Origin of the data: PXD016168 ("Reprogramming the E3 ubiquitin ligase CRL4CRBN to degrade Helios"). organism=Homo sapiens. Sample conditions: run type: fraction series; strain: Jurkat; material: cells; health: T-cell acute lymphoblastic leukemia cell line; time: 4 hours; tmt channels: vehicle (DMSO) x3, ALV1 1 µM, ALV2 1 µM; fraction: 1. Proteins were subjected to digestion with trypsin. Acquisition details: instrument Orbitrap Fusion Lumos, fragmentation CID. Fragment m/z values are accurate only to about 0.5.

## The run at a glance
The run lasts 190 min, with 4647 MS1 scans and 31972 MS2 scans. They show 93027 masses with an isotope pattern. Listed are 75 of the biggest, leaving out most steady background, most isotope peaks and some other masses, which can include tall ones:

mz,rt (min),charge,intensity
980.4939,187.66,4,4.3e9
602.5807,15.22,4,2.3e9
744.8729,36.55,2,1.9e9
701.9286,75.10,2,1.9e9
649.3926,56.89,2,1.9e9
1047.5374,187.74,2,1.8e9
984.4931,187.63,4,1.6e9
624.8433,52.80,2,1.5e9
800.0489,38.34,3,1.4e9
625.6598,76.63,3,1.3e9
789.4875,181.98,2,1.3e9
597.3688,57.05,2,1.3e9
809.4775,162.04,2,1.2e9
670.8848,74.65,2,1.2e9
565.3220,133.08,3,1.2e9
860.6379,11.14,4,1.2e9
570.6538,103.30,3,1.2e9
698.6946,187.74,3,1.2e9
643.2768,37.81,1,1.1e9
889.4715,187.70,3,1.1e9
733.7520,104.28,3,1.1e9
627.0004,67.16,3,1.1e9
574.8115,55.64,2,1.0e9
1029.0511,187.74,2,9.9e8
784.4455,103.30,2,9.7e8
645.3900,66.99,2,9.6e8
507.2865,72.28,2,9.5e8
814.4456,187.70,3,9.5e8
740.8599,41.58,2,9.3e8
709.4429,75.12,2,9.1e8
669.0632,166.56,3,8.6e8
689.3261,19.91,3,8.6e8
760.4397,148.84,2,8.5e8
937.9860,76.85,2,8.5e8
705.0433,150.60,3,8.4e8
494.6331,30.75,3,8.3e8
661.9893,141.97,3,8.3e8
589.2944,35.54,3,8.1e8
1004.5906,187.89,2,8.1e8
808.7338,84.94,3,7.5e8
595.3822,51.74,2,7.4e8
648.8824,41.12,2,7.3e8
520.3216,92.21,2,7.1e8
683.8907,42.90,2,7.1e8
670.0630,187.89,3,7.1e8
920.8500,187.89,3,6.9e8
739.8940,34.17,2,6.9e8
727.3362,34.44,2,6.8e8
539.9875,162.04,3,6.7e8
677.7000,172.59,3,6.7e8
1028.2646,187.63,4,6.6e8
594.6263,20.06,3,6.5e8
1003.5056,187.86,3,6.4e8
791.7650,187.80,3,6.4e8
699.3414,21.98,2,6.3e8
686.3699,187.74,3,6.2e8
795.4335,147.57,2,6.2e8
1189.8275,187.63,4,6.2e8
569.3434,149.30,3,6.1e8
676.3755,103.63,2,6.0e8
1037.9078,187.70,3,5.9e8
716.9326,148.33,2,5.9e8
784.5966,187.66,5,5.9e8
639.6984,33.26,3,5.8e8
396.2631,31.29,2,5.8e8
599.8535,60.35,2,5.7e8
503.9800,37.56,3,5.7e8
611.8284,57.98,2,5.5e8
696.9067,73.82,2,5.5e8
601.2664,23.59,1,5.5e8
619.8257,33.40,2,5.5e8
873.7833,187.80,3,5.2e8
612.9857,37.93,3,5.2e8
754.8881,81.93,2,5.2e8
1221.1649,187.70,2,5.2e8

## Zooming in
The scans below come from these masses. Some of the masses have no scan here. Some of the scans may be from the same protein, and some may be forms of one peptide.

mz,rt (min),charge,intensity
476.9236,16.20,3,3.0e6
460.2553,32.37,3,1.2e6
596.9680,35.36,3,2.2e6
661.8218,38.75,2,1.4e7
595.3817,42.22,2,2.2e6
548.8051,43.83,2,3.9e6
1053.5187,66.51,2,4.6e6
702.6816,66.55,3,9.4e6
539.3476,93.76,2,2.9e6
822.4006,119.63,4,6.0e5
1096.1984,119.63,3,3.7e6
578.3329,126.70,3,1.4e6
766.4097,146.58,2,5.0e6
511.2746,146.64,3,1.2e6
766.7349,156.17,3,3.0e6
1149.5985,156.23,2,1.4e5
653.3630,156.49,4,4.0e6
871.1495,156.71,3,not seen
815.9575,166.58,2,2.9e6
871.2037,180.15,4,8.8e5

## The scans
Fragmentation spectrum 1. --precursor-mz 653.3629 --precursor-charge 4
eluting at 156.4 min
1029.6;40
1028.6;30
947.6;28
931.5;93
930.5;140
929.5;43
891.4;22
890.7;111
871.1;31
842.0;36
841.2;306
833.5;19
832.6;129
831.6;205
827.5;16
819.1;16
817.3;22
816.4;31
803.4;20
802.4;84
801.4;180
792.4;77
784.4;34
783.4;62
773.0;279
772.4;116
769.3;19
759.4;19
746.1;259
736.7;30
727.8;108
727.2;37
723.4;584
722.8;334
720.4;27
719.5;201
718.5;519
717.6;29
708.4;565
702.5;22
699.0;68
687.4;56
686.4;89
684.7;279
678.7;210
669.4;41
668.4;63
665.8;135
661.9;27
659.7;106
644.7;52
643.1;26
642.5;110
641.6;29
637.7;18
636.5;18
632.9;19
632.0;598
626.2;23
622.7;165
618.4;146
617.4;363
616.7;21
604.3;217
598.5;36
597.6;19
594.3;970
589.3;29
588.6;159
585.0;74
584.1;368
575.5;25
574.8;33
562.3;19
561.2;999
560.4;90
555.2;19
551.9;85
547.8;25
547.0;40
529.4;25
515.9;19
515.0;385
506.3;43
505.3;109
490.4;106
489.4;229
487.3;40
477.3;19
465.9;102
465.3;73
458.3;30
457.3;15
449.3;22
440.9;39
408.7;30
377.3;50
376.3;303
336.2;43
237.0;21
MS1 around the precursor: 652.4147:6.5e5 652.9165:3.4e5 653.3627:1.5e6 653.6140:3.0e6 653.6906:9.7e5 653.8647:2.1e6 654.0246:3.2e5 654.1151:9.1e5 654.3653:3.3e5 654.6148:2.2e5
Fragment matches: [(376.3, "y1 +K[+229.1629]"), (489.4, "y2 +L"), (560.4, "y3 +A"), (617.4, "y4 +G"), (718.5, "y5 +T"), (831.6, "y6 +I"), (930.5, "y7 +V"), (465.9, "y7++"), (584.1, "y9++ +VH"), (641.6, "y10++ +D"), (604.3, "y14+++"), (642.5, "y15+++ +D"), (458.3, "b2 +[+229.1629]-LD"), (686.4, "b4 +LD"), (801.4, "b5 +D"), (722.8, "b10++"), (772.4, "b11++ +V"), (841.2, "b12++ +H"), (561.2, "b12+++"), (890.7, "b13++ +V"), (594.3, "b13+++"), (632.0, "b14+++ +I"), (708.4, "b17+++ +TGA"), (668.4, "b4-H2O"), (783.4, "b5-H2O"), (665.8, "b9++ or b15+++"), (377.3, "y1 isotope"), (618.4, "y4 isotope"), (719.5, "y5 isotope"), (784.4, "b5-H2O isotope"), (802.4, "b5 isotope"), (832.6, "y6 isotope"), (931.5, "y7 isotope")]
Best hit: [+229.1629]-LDLDDGRWEDVHVITGALK[+229.1629] 0.99
From: Rho GTPase-activating protein 27 (ARHGAP27, Q6ZUM4)

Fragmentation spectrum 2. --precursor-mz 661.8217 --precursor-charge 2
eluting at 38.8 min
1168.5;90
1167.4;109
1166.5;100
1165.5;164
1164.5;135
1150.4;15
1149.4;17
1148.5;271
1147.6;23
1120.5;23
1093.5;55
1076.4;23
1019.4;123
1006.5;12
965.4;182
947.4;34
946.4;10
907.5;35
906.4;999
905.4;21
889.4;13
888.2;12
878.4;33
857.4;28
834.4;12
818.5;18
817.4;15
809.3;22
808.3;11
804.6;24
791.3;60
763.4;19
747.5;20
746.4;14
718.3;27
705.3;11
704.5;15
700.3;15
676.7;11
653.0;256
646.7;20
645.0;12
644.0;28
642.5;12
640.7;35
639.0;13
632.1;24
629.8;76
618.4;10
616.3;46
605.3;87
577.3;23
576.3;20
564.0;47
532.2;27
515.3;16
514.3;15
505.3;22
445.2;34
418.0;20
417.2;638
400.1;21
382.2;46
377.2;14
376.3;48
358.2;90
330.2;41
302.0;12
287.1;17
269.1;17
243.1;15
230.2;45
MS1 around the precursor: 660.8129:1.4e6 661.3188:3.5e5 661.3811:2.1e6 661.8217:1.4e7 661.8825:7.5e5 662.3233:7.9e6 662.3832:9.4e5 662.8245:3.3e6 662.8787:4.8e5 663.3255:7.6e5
Fragment matches: [(532.2, "y4"), (718.3, "y5 +W"), (965.4, "y7 +SC[+57.0215]"), (358.2, "b1 +[+229.1629]-Q"), (445.2, "b2 +S"), (605.3, "b3 +C[+57.0215]"), (791.3, "b4 +W"), (906.4, "b5 +D"), (1019.4, "b6 +L"), (1148.5, "b7 +E"), (400.1, "y3-NH3"), (947.4, "y7-H2O"), (330.2, "a1"), (577.3, "a3"), (1120.5, "a7"), (417.2, "y3 or a2"), (653.0, "parent-H2O++"), (907.5, "b5 isotope"), (1149.4, "b7 isotope")]
Best hit: [+229.1629]-QSC[+57.0215]WDLER 0.99
From: Golgin subfamily A member 3 (GOLGA3, Q08378)

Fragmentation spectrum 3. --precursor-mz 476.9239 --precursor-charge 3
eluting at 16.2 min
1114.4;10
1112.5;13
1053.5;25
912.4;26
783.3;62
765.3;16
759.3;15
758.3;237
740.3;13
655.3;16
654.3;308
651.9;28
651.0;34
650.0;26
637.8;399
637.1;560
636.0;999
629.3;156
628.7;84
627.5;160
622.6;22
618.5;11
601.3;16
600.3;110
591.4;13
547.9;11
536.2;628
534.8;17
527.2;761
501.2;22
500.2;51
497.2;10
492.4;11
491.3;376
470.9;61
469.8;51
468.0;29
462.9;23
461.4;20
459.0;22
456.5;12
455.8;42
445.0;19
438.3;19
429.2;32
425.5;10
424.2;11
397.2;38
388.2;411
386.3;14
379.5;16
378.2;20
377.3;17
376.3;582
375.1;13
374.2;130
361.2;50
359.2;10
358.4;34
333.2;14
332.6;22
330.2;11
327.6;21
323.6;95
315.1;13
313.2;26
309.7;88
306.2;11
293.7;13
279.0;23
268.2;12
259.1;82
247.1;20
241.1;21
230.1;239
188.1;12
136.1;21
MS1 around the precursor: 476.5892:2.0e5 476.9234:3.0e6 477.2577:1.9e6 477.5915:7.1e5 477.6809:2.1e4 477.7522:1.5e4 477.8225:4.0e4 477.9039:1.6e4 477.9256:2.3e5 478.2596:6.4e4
Fragment matches: [(376.3, "y1 +K[+229.1629]"), (491.3, "y2 +D"), (654.3, "y3 +Y"), (327.6, "y3++"), (783.3, "y4 +E"), (912.4, "y5 +E"), (361.2, "b1 +[+229.1629]-M"), (259.1, "b2++ +R"), (323.6, "b3++ +E"), (388.2, "b4++ +E"), (469.8, "b5++ +Y"), (1053.5, "b6 +D"), (527.2, "b6++"), (500.2, "b2-NH3"), (629.3, "b3-NH3"), (758.3, "b4-NH3"), (470.9, "parent-H2O+++"), (136.1, "Imm-Y"), (377.3, "y1 isotope"), (492.4, "y2 isotope"), (501.2, "b2-NH3 isotope"), (655.3, "y3 isotope"), (759.3, "b4-NH3 isotope")]
Best hit: [+229.1629]-MREEYDK[+229.1629] 0.99
From: Gamma-interferon-inducible protein 16 (IFI16, Q16666)

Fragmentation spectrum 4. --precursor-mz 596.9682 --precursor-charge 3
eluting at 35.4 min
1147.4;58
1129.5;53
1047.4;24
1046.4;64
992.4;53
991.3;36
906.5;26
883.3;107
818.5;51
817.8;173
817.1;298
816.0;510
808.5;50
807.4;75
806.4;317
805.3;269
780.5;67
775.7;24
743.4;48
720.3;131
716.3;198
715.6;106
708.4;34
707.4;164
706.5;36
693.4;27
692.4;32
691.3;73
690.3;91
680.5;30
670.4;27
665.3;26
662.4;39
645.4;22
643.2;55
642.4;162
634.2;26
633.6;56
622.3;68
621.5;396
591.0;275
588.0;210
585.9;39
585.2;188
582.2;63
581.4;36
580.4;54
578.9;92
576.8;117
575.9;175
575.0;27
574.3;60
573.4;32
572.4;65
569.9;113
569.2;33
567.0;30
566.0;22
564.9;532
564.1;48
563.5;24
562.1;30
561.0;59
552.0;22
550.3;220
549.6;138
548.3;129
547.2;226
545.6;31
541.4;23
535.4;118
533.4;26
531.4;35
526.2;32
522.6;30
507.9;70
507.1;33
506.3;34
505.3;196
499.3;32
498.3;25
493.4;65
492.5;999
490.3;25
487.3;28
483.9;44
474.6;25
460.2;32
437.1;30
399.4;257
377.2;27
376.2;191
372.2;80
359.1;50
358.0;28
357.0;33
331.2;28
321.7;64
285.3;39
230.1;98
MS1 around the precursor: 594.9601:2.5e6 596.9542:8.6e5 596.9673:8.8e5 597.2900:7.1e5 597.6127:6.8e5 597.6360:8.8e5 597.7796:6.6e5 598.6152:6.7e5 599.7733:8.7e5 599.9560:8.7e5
Fragment matches: [(376.2, "y1 +K[+229.1629]"), (505.3, "y2 +E"), (642.4, "y3 +H"), (743.4, "y4 +T"), (372.2, "y4++"), (906.5, "y5 +Y"), (535.4, "y6++ +Y"), (665.3, "y8++ +ME"), (331.2, "b1 +[+229.1629]-T"), (460.2, "b2 +E"), (720.3, "b4 +ME"), (883.3, "b5 +Y"), (1046.4, "b6 +Y"), (1147.4, "b7 +T"), (707.4, "b9++ +HE"), (1129.5, "b7-H2O"), (377.2, "y1 isotope"), (506.3, "y2 isotope"), (643.2, "y3 isotope"), (1047.4, "b6 isotope")]
Best hit: [+229.1629]-TEMEYYTHEK[+229.1629] 0.99
From: Ligand-dependent nuclear receptor-interacting factor 1 (LRIF1, Q5T3J3)

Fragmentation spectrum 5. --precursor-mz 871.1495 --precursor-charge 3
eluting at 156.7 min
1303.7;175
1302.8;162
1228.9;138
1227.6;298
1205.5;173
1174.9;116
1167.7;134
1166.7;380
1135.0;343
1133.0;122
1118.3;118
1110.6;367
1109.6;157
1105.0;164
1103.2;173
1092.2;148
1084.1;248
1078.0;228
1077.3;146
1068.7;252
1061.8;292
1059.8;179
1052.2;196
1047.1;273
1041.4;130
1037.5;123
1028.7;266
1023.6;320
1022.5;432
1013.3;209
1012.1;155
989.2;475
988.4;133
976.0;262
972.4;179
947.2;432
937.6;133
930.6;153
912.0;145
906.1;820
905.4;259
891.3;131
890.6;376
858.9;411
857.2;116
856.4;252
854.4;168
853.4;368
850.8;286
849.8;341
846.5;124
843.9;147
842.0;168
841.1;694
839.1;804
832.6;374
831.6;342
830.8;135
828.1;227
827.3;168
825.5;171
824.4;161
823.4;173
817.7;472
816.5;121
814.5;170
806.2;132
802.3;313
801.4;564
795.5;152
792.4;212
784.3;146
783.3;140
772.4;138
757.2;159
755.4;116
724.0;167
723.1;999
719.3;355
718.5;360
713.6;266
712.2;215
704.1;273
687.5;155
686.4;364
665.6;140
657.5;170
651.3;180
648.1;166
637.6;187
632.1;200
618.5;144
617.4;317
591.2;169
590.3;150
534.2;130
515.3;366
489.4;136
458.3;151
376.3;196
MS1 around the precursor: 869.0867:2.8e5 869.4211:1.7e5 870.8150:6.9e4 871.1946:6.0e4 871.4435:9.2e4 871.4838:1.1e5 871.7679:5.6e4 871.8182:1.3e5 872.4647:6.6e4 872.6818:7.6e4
Fragment matches: [(376.3, "y1 +K[+229.1629]"), (489.4, "y2 +L"), (617.4, "y4 +GA"), (718.5, "y5 +T"), (831.6, "y6 +I"), (930.6, "y7 +V"), (1166.7, "y9 +VH"), (1077.3, "y17++"), (1135.0, "y18++ +D"), (458.3, "b2 +[+229.1629]-LD"), (686.4, "b4 +LD"), (801.4, "b5 +D"), (723.1, "b10++"), (772.4, "b11++ +V"), (841.1, "b12++ +H"), (890.6, "b13++ +V"), (947.2, "b14++ +I"), (1061.8, "b17++ +TGA"), (1118.3, "b18++ +L"), (618.5, "y4 isotope"), (687.5, "b4 isotope"), (802.3, "b5 isotope"), (1167.7, "y9 isotope")]
Best hit: [+229.1629]-LDLDDGRWEDVHVITGALK[+229.1629] selected as M+1 0.99
From: Rho GTPase-activating protein 27 (ARHGAP27, Q6ZUM4)

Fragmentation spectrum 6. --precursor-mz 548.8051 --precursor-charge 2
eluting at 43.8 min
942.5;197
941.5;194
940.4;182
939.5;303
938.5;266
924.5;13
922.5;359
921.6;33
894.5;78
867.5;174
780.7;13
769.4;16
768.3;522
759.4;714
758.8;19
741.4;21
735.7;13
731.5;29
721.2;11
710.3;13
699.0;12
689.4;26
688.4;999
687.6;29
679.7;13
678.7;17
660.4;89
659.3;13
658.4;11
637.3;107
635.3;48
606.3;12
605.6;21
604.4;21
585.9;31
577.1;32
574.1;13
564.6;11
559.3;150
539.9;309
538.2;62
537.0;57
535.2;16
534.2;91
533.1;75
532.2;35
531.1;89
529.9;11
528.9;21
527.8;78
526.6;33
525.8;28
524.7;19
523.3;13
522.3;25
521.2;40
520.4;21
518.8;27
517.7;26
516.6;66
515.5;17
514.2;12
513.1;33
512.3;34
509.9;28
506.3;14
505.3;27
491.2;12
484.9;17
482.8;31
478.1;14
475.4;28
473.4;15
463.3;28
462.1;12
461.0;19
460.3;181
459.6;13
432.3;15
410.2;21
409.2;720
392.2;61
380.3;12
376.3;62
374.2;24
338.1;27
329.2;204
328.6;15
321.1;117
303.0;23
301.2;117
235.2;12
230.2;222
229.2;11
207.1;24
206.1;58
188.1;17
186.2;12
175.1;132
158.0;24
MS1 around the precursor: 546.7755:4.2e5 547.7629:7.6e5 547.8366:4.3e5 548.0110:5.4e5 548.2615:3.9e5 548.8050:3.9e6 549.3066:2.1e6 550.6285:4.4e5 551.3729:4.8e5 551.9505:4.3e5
Fragment matches: [(175.1, "y1 +R"), (338.1, "y2 +Y"), (409.2, "y3 +A"), (538.2, "y4 +E"), (637.3, "y5 +V"), (768.3, "y6 +M"), (329.2, "b1 +[+229.1629]-V"), (460.3, "b2 +M"), (559.3, "b3 +V"), (688.4, "b4 +E"), (759.4, "b5 +A"), (922.5, "b6 +Y"), (158.0, "y1-NH3"), (321.1, "y2-NH3"), (392.2, "y3-NH3"), (521.2, "y4-NH3"), (741.4, "b5-H2O"), (301.2, "a1"), (660.4, "a4"), (731.5, "a5"), (894.5, "a6"), (539.9, "parent-H2O++"), (410.2, "y3 isotope"), (689.4, "b4 isotope"), (769.4, "y6 isotope")]
Best hit: [+229.1629]-VMVEAYR 0.99
From: Golgin subfamily A member 3 (GOLGA3, Q08378)

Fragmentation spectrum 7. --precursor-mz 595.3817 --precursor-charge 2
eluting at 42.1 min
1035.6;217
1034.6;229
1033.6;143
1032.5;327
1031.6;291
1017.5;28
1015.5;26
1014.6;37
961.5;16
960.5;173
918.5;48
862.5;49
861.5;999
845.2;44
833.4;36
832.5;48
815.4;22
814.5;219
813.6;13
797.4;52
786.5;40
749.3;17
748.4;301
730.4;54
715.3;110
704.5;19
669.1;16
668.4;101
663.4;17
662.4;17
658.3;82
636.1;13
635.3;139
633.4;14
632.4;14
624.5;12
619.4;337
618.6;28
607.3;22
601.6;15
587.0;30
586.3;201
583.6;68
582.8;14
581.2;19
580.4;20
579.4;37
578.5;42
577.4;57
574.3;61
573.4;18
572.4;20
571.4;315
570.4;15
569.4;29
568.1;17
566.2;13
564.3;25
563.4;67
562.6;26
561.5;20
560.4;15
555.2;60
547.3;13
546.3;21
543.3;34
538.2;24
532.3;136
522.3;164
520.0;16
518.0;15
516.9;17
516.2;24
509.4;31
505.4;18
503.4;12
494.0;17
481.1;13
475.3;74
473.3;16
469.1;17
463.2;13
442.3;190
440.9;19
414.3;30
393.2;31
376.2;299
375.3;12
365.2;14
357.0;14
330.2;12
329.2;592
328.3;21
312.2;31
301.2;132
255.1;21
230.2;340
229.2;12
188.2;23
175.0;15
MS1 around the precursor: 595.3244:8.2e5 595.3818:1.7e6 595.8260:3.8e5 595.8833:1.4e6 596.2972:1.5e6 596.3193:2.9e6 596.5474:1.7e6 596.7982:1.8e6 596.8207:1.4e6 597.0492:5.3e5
Fragment matches: [(376.2, "y1 +K[+229.1629]"), (475.3, "y2 +V"), (532.3, "y3 +G"), (619.4, "y4 +S"), (748.4, "y5 +E"), (861.5, "y6 +I"), (329.2, "b1 +[+229.1629]-V"), (442.3, "b2 +I"), (571.4, "b3 +E"), (658.3, "b4 +S"), (715.3, "b5 +G"), (814.5, "b6 +V"), (730.4, "y5-H2O"), (301.2, "a1"), (414.3, "a2"), (543.3, "a3"), (786.5, "a6"), (586.3, "parent-H2O++"), (572.4, "b3 isotope"), (749.3, "y5 isotope"), (815.4, "b6 isotope"), (862.5, "y6 isotope")]
Best hit: [+229.1629]-VIESGVK[+229.1629] 0.99
From: Pyridine nucleotide-disulfide oxidoreductase domain-containing protein 1 (PYROXD1, Q8WU10)

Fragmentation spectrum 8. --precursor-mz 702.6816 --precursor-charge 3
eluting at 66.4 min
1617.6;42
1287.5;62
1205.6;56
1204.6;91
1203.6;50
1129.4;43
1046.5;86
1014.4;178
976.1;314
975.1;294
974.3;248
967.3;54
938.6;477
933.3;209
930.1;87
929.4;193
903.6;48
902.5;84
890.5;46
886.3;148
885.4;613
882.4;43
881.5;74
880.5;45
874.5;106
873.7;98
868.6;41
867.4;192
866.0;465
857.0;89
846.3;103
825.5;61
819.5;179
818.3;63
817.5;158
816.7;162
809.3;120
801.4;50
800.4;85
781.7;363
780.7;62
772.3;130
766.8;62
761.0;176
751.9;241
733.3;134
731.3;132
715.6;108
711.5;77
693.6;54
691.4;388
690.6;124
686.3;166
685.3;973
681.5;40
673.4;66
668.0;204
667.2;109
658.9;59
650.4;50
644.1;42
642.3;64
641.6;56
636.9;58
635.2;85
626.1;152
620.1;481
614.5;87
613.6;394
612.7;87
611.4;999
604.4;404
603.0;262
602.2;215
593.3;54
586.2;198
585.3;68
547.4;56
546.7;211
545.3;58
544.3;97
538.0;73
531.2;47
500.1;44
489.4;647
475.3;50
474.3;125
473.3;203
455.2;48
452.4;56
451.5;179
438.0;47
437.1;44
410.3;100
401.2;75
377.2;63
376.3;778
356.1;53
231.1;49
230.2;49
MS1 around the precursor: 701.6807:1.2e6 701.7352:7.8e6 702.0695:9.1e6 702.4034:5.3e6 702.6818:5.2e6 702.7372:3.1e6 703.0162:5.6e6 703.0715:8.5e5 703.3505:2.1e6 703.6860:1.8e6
Fragment matches: [(376.3, "y1 +K[+229.1629]"), (489.4, "y2 +L"), (604.4, "y3 +D"), (691.4, "y4 +S"), (819.5, "y5 +Q"), (410.3, "y5++"), (890.5, "y6 +A"), (546.7, "y8++ +DS"), (611.4, "y9++ +E"), (668.0, "y10++ +I"), (711.5, "y11++ +S"), (761.0, "y12++ +V"), (825.5, "y13++ +E"), (938.6, "y15++ +PE"), (231.1, "b2 +TE"), (586.2, "b5 +PEE"), (685.3, "b6 +V"), (772.3, "b7 +S"), (885.4, "b8 +I"), (1014.4, "b9 +E"), (1129.4, "b10 +D"), (1287.5, "b12 +SA"), (1617.6, "b15 +QSD"), (809.3, "b15++"), (866.0, "b16++ +L"), (673.4, "y4-H2O"), (1203.6, "y9-H2O"), (1204.6, "y9-NH3"), (658.9, "y10-H2O++"), (816.7, "y13-H2O++"), (867.4, "b8-H2O"), (635.2, "b12-H2O++"), (800.4, "b15-H2O++"), (857.0, "b16-H2O++"), (751.9, "b14++ or y12-H2O++"), (377.2, "y1 isotope"), (686.3, "b6 isotope"), (886.3, "b8 isotope"), (1205.6, "y9-NH3 isotope")]
Best hit: TEPEEVSIEDSAQSDLK[+229.1629] 0.99
From: Gamma-interferon-inducible protein 16 (IFI16, Q16666)

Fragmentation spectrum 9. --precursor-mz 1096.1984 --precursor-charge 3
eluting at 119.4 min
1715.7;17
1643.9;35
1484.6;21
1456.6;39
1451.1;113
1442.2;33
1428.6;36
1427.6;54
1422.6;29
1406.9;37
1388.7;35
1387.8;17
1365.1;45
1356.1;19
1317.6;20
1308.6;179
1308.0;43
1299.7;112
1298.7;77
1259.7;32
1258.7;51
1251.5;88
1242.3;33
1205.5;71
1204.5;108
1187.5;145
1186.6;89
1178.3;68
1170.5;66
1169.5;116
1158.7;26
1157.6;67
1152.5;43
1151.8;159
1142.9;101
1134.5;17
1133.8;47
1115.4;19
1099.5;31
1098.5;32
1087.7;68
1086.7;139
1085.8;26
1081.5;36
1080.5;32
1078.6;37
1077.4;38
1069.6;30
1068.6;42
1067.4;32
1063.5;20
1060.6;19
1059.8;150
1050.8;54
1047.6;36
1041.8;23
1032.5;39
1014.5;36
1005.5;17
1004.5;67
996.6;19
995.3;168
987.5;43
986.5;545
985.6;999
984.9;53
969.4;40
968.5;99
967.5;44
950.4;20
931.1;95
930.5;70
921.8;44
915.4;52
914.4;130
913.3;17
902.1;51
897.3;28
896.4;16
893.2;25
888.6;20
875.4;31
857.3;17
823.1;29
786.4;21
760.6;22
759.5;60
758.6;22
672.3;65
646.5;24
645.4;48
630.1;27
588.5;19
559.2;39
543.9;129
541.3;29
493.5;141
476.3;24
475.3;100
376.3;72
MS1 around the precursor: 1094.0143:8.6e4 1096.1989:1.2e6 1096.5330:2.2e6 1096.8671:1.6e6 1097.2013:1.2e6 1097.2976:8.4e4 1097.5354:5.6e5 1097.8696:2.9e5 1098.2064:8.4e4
Fragment matches: [(376.3, "y1 +K[+229.1629]"), (475.3, "y2 +V"), (588.5, "y3 +I"), (645.4, "y4 +G"), (759.5, "y5 +N"), (888.6, "y6 +E"), (985.6, "y7 +P"), (1086.7, "y8 +T"), (543.9, "y8++"), (1157.6, "y9 +A"), (1258.7, "y10 +T"), (1387.8, "y11 +E"), (902.1, "y15++"), (930.5, "y16++ +G"), (995.3, "y17++ +E"), (1059.8, "y18++ +E"), (1187.5, "y21++ +AIA"), (1251.5, "y22++ +Q"), (1308.6, "y23++ +N"), (1451.1, "y26++ +GDL"), (559.2, "b5"), (672.3, "b6 +L"), (786.4, "b7 +N"), (914.4, "b8 +Q"), (1098.5, "b10 +AI"), (1169.5, "b11 +A"), (1298.7, "b12 +E"), (1427.6, "b13 +E"), (1484.6, "b14 +G"), (541.3, "b5-H2O"), (897.3, "b8-NH3"), (1080.5, "b10-H2O"), (1081.5, "b10-NH3"), (1152.5, "b11-NH3"), (493.5, "y7++ or b9++"), (968.5, "b9-NH3 or y7-NH3"), (1151.8, "y20++ or b22++"), (476.3, "y2 isotope"), (646.5, "y4 isotope"), (760.6, "y5 isotope"), (915.4, "b8 isotope"), (986.5, "y7 isotope"), (1087.7, "y8 isotope"), (1158.7, "y9 isotope"), (1170.5, "b11 isotope"), (1259.7, "y10 isotope"), (1428.6, "b13 isotope")]
Best hit: [+42.0106]-SEQGDLNQAIAEEGGTEQETATPENGIVK[+229.1629] 0.99
From: cAMP-regulated phosphoprotein 21 (ARPP21, Q9UBL0)

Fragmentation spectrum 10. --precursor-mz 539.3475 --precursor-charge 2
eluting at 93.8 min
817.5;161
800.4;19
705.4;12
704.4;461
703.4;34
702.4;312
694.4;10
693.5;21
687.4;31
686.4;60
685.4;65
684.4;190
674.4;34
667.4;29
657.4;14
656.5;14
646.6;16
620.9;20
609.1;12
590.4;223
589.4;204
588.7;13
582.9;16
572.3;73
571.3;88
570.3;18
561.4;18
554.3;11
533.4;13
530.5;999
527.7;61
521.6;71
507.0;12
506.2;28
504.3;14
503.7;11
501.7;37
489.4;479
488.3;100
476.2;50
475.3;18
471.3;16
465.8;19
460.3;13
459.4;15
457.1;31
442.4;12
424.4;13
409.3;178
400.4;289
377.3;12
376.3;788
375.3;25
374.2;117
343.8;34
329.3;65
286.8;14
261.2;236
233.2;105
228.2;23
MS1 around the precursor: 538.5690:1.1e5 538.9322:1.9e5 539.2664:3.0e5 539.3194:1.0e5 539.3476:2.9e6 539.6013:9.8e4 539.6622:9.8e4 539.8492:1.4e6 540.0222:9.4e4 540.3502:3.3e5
Fragment matches: [(376.3, "y1 +K[+229.1629]"), (489.4, "y2 +L"), (590.4, "y3 +T"), (704.4, "y4 +N"), (817.5, "y5 +I"), (409.3, "y5++"), (261.2, "b2 +FL"), (374.2, "b3 +I"), (488.3, "b4 +N"), (589.4, "b5 +T"), (702.4, "b6 +L"), (400.4, "y5-H2O++"), (571.3, "b5-H2O"), (684.4, "b6-H2O"), (233.2, "a2"), (530.5, "parent-H2O++"), (375.3, "b3 isotope"), (377.3, "y1 isotope"), (703.4, "b6 isotope"), (705.4, "y4 isotope")]
Best hit: FLINTLK[+229.1629] 0.90; or FLINTIK[+229.1629] 0.10
From: cAMP-regulated phosphoprotein 21 (ARPP21, Q9UBL0) (or a close relative)

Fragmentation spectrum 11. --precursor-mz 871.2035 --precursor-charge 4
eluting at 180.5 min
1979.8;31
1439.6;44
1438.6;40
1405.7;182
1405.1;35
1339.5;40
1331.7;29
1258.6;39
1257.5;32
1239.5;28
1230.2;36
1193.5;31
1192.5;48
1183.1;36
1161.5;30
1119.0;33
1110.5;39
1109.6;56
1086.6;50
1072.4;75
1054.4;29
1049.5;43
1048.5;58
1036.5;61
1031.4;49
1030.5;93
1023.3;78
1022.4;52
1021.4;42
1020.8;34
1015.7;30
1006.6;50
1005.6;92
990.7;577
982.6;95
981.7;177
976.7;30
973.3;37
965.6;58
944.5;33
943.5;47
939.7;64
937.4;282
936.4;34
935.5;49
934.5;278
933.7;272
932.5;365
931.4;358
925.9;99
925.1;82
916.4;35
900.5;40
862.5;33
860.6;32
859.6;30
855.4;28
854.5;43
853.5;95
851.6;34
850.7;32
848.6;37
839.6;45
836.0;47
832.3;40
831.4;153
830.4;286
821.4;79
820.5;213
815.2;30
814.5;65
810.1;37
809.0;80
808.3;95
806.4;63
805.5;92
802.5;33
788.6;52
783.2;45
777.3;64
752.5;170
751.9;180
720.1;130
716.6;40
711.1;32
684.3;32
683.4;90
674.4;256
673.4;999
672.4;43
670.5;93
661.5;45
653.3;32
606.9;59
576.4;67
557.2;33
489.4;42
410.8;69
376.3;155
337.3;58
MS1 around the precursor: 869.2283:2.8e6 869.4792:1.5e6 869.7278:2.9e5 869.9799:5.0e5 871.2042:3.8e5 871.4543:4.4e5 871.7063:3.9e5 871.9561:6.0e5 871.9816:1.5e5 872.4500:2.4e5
Fragment matches: [(376.3, "y1 +K[+229.1629]"), (489.4, "y2 +I"), (576.4, "y3 +S"), (673.4, "y4 +P"), (337.3, "y4++"), (820.5, "y5 +F"), (410.8, "y5++"), (1005.6, "y7 +GQ"), (1405.7, "y11"), (751.9, "y12++ +P"), (808.3, "y13++ +I"), (937.4, "y15++ +QE"), (965.6, "y16++ +G"), (932.5, "b7"), (1192.5, "b9 +PY"), (1339.5, "b10 +M[+15.9949]"), (670.5, "b10++"), (1438.6, "b11 +V"), (720.1, "b11++"), (805.5, "b13++ +NG"), (1979.8, "b16 +QEI"), (990.7, "b16++"), (1331.7, "b23++"), (802.5, "y5-H2O"), (931.4, "y6-NH3"), (925.1, "b15-H2O++"), (981.7, "b16-H2O++"), (1258.6, "b22-H2O++"), (1030.5, "b17-H2O++ or b17-NH3++"), (674.4, "y4 isotope"), (821.4, "y5 isotope"), (1006.6, "y7 isotope"), (1193.5, "b9 isotope"), (1439.6, "b11 isotope")]
Best hit: [+229.1629]-TVGTQDTPYM[+15.9949]VNGQEIPADTLGQFPSIK[+229.1629] 0.99
From: Golgin subfamily A member 3 (GOLGA3, Q08378)

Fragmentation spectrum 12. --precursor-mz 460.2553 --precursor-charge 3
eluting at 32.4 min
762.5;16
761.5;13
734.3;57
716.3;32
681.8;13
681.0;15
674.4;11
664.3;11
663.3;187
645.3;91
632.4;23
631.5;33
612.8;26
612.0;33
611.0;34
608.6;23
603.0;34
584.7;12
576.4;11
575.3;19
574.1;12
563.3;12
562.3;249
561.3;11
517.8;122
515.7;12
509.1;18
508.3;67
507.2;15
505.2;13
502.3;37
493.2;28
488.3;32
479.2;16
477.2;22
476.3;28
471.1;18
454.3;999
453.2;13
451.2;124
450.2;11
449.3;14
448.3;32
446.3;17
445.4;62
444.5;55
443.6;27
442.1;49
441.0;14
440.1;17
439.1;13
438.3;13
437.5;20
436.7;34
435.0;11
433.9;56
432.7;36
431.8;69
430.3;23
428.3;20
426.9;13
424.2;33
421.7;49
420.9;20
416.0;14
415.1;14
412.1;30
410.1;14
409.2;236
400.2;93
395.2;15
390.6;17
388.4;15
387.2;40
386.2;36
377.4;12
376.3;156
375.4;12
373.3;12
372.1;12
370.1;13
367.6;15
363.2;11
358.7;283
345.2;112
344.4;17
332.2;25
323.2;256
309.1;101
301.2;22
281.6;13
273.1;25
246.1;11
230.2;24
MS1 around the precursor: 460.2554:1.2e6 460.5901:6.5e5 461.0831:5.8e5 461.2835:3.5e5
Fragment matches: [(376.3, "y1 +K[+229.1629]"), (562.3, "y2 +W"), (663.3, "y3 +T"), (734.3, "y4 +A"), (517.8, "y6++ +YH"), (345.2, "b1 +[+229.1629]-D"), (508.3, "b2 +Y"), (645.3, "b3 +H"), (323.2, "b3++"), (716.3, "b4 +A"), (409.2, "b5++ +T"), (502.3, "b6++ +W"), (400.2, "b5-H2O++"), (358.7, "b4++ or y4-H2O++"), (454.3, "parent-H2O+++"), (377.4, "y1 isotope"), (563.3, "y2 isotope"), (664.3, "y3 isotope")]
Best hit: [+229.1629]-DYHATWK[+229.1629] 0.99
From: Rho GTPase-activating protein 5 (ARHGAP5, Q13017)

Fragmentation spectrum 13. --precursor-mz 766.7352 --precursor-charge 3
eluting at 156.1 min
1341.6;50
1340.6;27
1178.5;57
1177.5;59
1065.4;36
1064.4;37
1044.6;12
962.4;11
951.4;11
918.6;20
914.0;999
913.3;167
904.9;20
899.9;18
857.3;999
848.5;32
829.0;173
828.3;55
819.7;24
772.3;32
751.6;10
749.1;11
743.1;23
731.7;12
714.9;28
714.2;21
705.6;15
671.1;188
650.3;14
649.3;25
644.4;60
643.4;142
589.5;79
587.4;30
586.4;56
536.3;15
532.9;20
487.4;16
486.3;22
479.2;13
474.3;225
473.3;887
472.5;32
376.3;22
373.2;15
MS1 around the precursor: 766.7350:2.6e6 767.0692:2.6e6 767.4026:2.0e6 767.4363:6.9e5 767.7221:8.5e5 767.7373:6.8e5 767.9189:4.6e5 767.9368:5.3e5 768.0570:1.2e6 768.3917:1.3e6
Fragment matches: [(376.3, "y1 +K[+229.1629]"), (473.3, "y2 +P"), (586.4, "y3 +L"), (643.4, "y4 +G"), (951.4, "b6"), (1064.4, "b7 +I"), (1177.5, "b8 +L"), (589.5, "b8++"), (1340.6, "b9 +Y"), (671.1, "b9++"), (714.2, "b10++ +S"), (828.3, "b12++ +DL"), (857.3, "b13++ +G"), (913.3, "b14++ +L"), (474.3, "y2 isotope"), (644.4, "y4 isotope")]
Best hit: [+229.1629]-AC[+57.0215]ENSC[+57.0215]ILYSDLGLPK[+229.1629] 0.99
From: Protein BTG3 (BTG3, Q14201)

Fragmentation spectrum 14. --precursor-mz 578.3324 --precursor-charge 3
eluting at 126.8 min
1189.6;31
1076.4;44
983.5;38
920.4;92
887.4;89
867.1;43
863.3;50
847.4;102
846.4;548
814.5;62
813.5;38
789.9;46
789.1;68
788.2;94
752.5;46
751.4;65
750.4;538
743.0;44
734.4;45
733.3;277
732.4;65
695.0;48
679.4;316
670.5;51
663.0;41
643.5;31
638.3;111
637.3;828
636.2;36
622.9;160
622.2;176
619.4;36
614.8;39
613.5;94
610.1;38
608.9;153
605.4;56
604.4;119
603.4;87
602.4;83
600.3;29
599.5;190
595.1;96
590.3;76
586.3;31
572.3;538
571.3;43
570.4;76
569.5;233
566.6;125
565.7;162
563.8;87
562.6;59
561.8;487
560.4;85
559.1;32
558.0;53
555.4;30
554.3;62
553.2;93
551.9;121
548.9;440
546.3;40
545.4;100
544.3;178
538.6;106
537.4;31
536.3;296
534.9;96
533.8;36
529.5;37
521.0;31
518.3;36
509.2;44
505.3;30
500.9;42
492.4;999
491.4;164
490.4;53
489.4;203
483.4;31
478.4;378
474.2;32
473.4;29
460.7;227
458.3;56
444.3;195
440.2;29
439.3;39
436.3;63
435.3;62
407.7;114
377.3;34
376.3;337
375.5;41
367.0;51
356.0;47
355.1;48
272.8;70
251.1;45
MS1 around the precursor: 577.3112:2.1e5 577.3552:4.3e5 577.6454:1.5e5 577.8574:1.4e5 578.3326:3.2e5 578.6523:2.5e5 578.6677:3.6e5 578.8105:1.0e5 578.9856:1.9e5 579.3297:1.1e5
Fragment matches: [(376.3, "y1 +K[+229.1629]"), (536.3, "y2 +C[+57.0215]"), (637.3, "y3 +T"), (750.4, "y4 +L"), (887.4, "y5 +H"), (444.3, "y5++"), (500.9, "y6++ +L"), (695.0, "y9++ +IFQ"), (458.3, "b2 +[+229.1629]-DI"), (733.3, "b4 +FQ"), (846.4, "b5 +L"), (983.5, "b6 +H"), (492.4, "b6++"), (548.9, "b7++ +L"), (599.5, "b8++ +T"), (679.4, "b9++ +C[+57.0215]"), (518.3, "y2-H2O"), (732.4, "y4-H2O"), (572.3, "parent-H2O+++"), (377.3, "y1 isotope"), (537.4, "y2 isotope"), (734.4, "b4 isotope"), (751.4, "y4 isotope"), (847.4, "b5 isotope")]
Best hit: [+229.1629]-DIFQLHLTC[+57.0215]K[+229.1629] 0.99
From: Phosphatidylinositol-3,5-bisphosphate 3-phosphatase MTMR3 (MTMR3, Q13615)

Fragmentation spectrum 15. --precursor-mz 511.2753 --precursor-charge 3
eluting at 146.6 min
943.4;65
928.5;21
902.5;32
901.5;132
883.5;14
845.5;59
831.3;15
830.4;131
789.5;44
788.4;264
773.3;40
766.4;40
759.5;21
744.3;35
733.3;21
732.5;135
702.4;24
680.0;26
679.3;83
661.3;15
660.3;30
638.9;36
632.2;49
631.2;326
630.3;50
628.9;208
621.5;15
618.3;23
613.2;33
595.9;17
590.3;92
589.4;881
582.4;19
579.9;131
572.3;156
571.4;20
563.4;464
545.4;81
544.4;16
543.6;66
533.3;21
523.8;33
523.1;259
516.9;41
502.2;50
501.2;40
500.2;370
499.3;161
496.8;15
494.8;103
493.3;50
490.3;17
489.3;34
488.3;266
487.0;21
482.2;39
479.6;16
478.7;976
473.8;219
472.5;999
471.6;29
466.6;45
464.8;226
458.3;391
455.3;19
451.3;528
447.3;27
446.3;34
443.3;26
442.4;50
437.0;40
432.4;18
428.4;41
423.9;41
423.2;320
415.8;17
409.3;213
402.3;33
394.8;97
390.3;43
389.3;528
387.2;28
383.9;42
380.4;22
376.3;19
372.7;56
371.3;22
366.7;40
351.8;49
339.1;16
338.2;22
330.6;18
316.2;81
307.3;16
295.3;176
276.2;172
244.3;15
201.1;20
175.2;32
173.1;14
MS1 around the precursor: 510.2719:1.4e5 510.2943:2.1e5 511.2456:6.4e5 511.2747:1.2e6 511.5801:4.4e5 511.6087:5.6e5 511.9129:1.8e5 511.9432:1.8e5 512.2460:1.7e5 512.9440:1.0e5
Fragment matches: [(175.2, "y1 +R"), (276.2, "y2 +T"), (389.3, "y3 +L"), (488.3, "y4 +V"), (589.4, "y5 +T"), (295.3, "y5++"), (702.4, "y6 +I"), (351.8, "y6++"), (759.5, "y7 +G"), (380.4, "y7++"), (402.3, "b2 +[+229.1629]-TA"), (773.3, "b5 +S[+79.9663]FG"), (830.4, "b6 +G"), (943.4, "b7 +I"), (472.5, "b7++"), (523.1, "b8++ +T"), (628.9, "b10++ +VL"), (679.3, "b11++ +T"), (571.4, "y5-H2O"), (516.9, "y10-H3PO4++"), (618.3, "b4-H3PO4"), (732.5, "b6-H3PO4"), (366.7, "b6-H3PO4++"), (845.5, "b7-H3PO4"), (423.2, "b7-H3PO4++"), (563.4, "b9-H2O++"), (579.9, "b10-H3PO4++"), (572.3, "b9++ or y5-NH3"), (478.7, "parent-H3PO4+++"), (390.3, "y3 isotope"), (489.3, "y4 isotope"), (590.3, "y5 isotope"), (733.3, "b6-H3PO4 isotope"), (831.3, "b6 isotope")]
Best hit: [+229.1629]-TAS[+79.9663]FGGITVLTR 0.95
From: cAMP-regulated phosphoprotein 21 (ARPP21, Q9UBL0)

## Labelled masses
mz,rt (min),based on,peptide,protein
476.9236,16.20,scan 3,[+229.1629]-MREEYDK[+229.1629],IFI16
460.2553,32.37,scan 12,[+229.1629]-DYHATWK[+229.1629],ARHGAP5
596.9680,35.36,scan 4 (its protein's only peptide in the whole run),[+229.1629]-TEMEYYTHEK[+229.1629],LRIF1 (rests on one peptide)
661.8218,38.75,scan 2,[+229.1629]-QSC[+57.0215]WDLER,GOLGA3
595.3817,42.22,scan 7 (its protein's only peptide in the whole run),[+229.1629]-VIESGVK[+229.1629],PYROXD1 (rests on one peptide)
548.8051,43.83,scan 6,[+229.1629]-VMVEAYR,GOLGA3
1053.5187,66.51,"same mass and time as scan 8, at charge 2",TEPEEVSIEDSAQSDLK[+229.1629],IFI16
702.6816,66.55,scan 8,TEPEEVSIEDSAQSDLK[+229.1629],IFI16
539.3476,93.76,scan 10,FLINTLK[+229.1629],ARPP21 (or a close relative)
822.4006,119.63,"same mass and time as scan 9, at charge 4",[+42.0106]-SEQGDLNQAIAEEGGTEQETATPENGIVK[+229.1629],ARPP21
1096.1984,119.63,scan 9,[+42.0106]-SEQGDLNQAIAEEGGTEQETATPENGIVK[+229.1629],ARPP21
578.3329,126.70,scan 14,[+229.1629]-DIFQLHLTC[+57.0215]K[+229.1629],MTMR3
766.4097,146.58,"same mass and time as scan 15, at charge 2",[+229.1629]-TAS[+79.9663]FGGITVLTR,ARPP21
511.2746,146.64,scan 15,[+229.1629]-TAS[+79.9663]FGGITVLTR,ARPP21
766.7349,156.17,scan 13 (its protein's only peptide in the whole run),[+229.1629]-AC[+57.0215]ENSC[+57.0215]ILYSDLGLPK[+229.1629],BTG3 (rests on one peptide)
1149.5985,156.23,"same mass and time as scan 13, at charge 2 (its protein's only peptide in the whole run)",[+229.1629]-AC[+57.0215]ENSC[+57.0215]ILYSDLGLPK[+229.1629],BTG3 (rests on one peptide)
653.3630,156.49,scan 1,[+229.1629]-LDLDDGRWEDVHVITGALK[+229.1629],ARHGAP27
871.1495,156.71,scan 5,[+229.1629]-LDLDDGRWEDVHVITGALK[+229.1629] selected as M+1,ARHGAP27
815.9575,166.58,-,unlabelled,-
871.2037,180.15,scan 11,[+229.1629]-TVGTQDTPYM[+15.9949]VNGQEIPADTLGQFPSIK[+229.1629],GOLGA3

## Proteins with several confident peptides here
- Scans 2, 6 and 11: 3 peptides of Golgin subfamily A member 3 (GOLGA3, Q08378). These scans cover residues 335-362, 475-482 and 850-856 of its 1498 residues.
- Scans 3 and 8: 2 peptides of Gamma-interferon-inducible protein 16 (IFI16, Q16666). These scans cover residues 39-45 and 562-578 of its 785 residues.
- Scans 9, 10 and 15: 3 peptides of cAMP-regulated phosphoprotein 21 (ARPP21, Q9UBL0). These scans cover residues 2-30, 152-158 and 381-392 of its 812 residues. 1 of the peptides could also come from a close relative.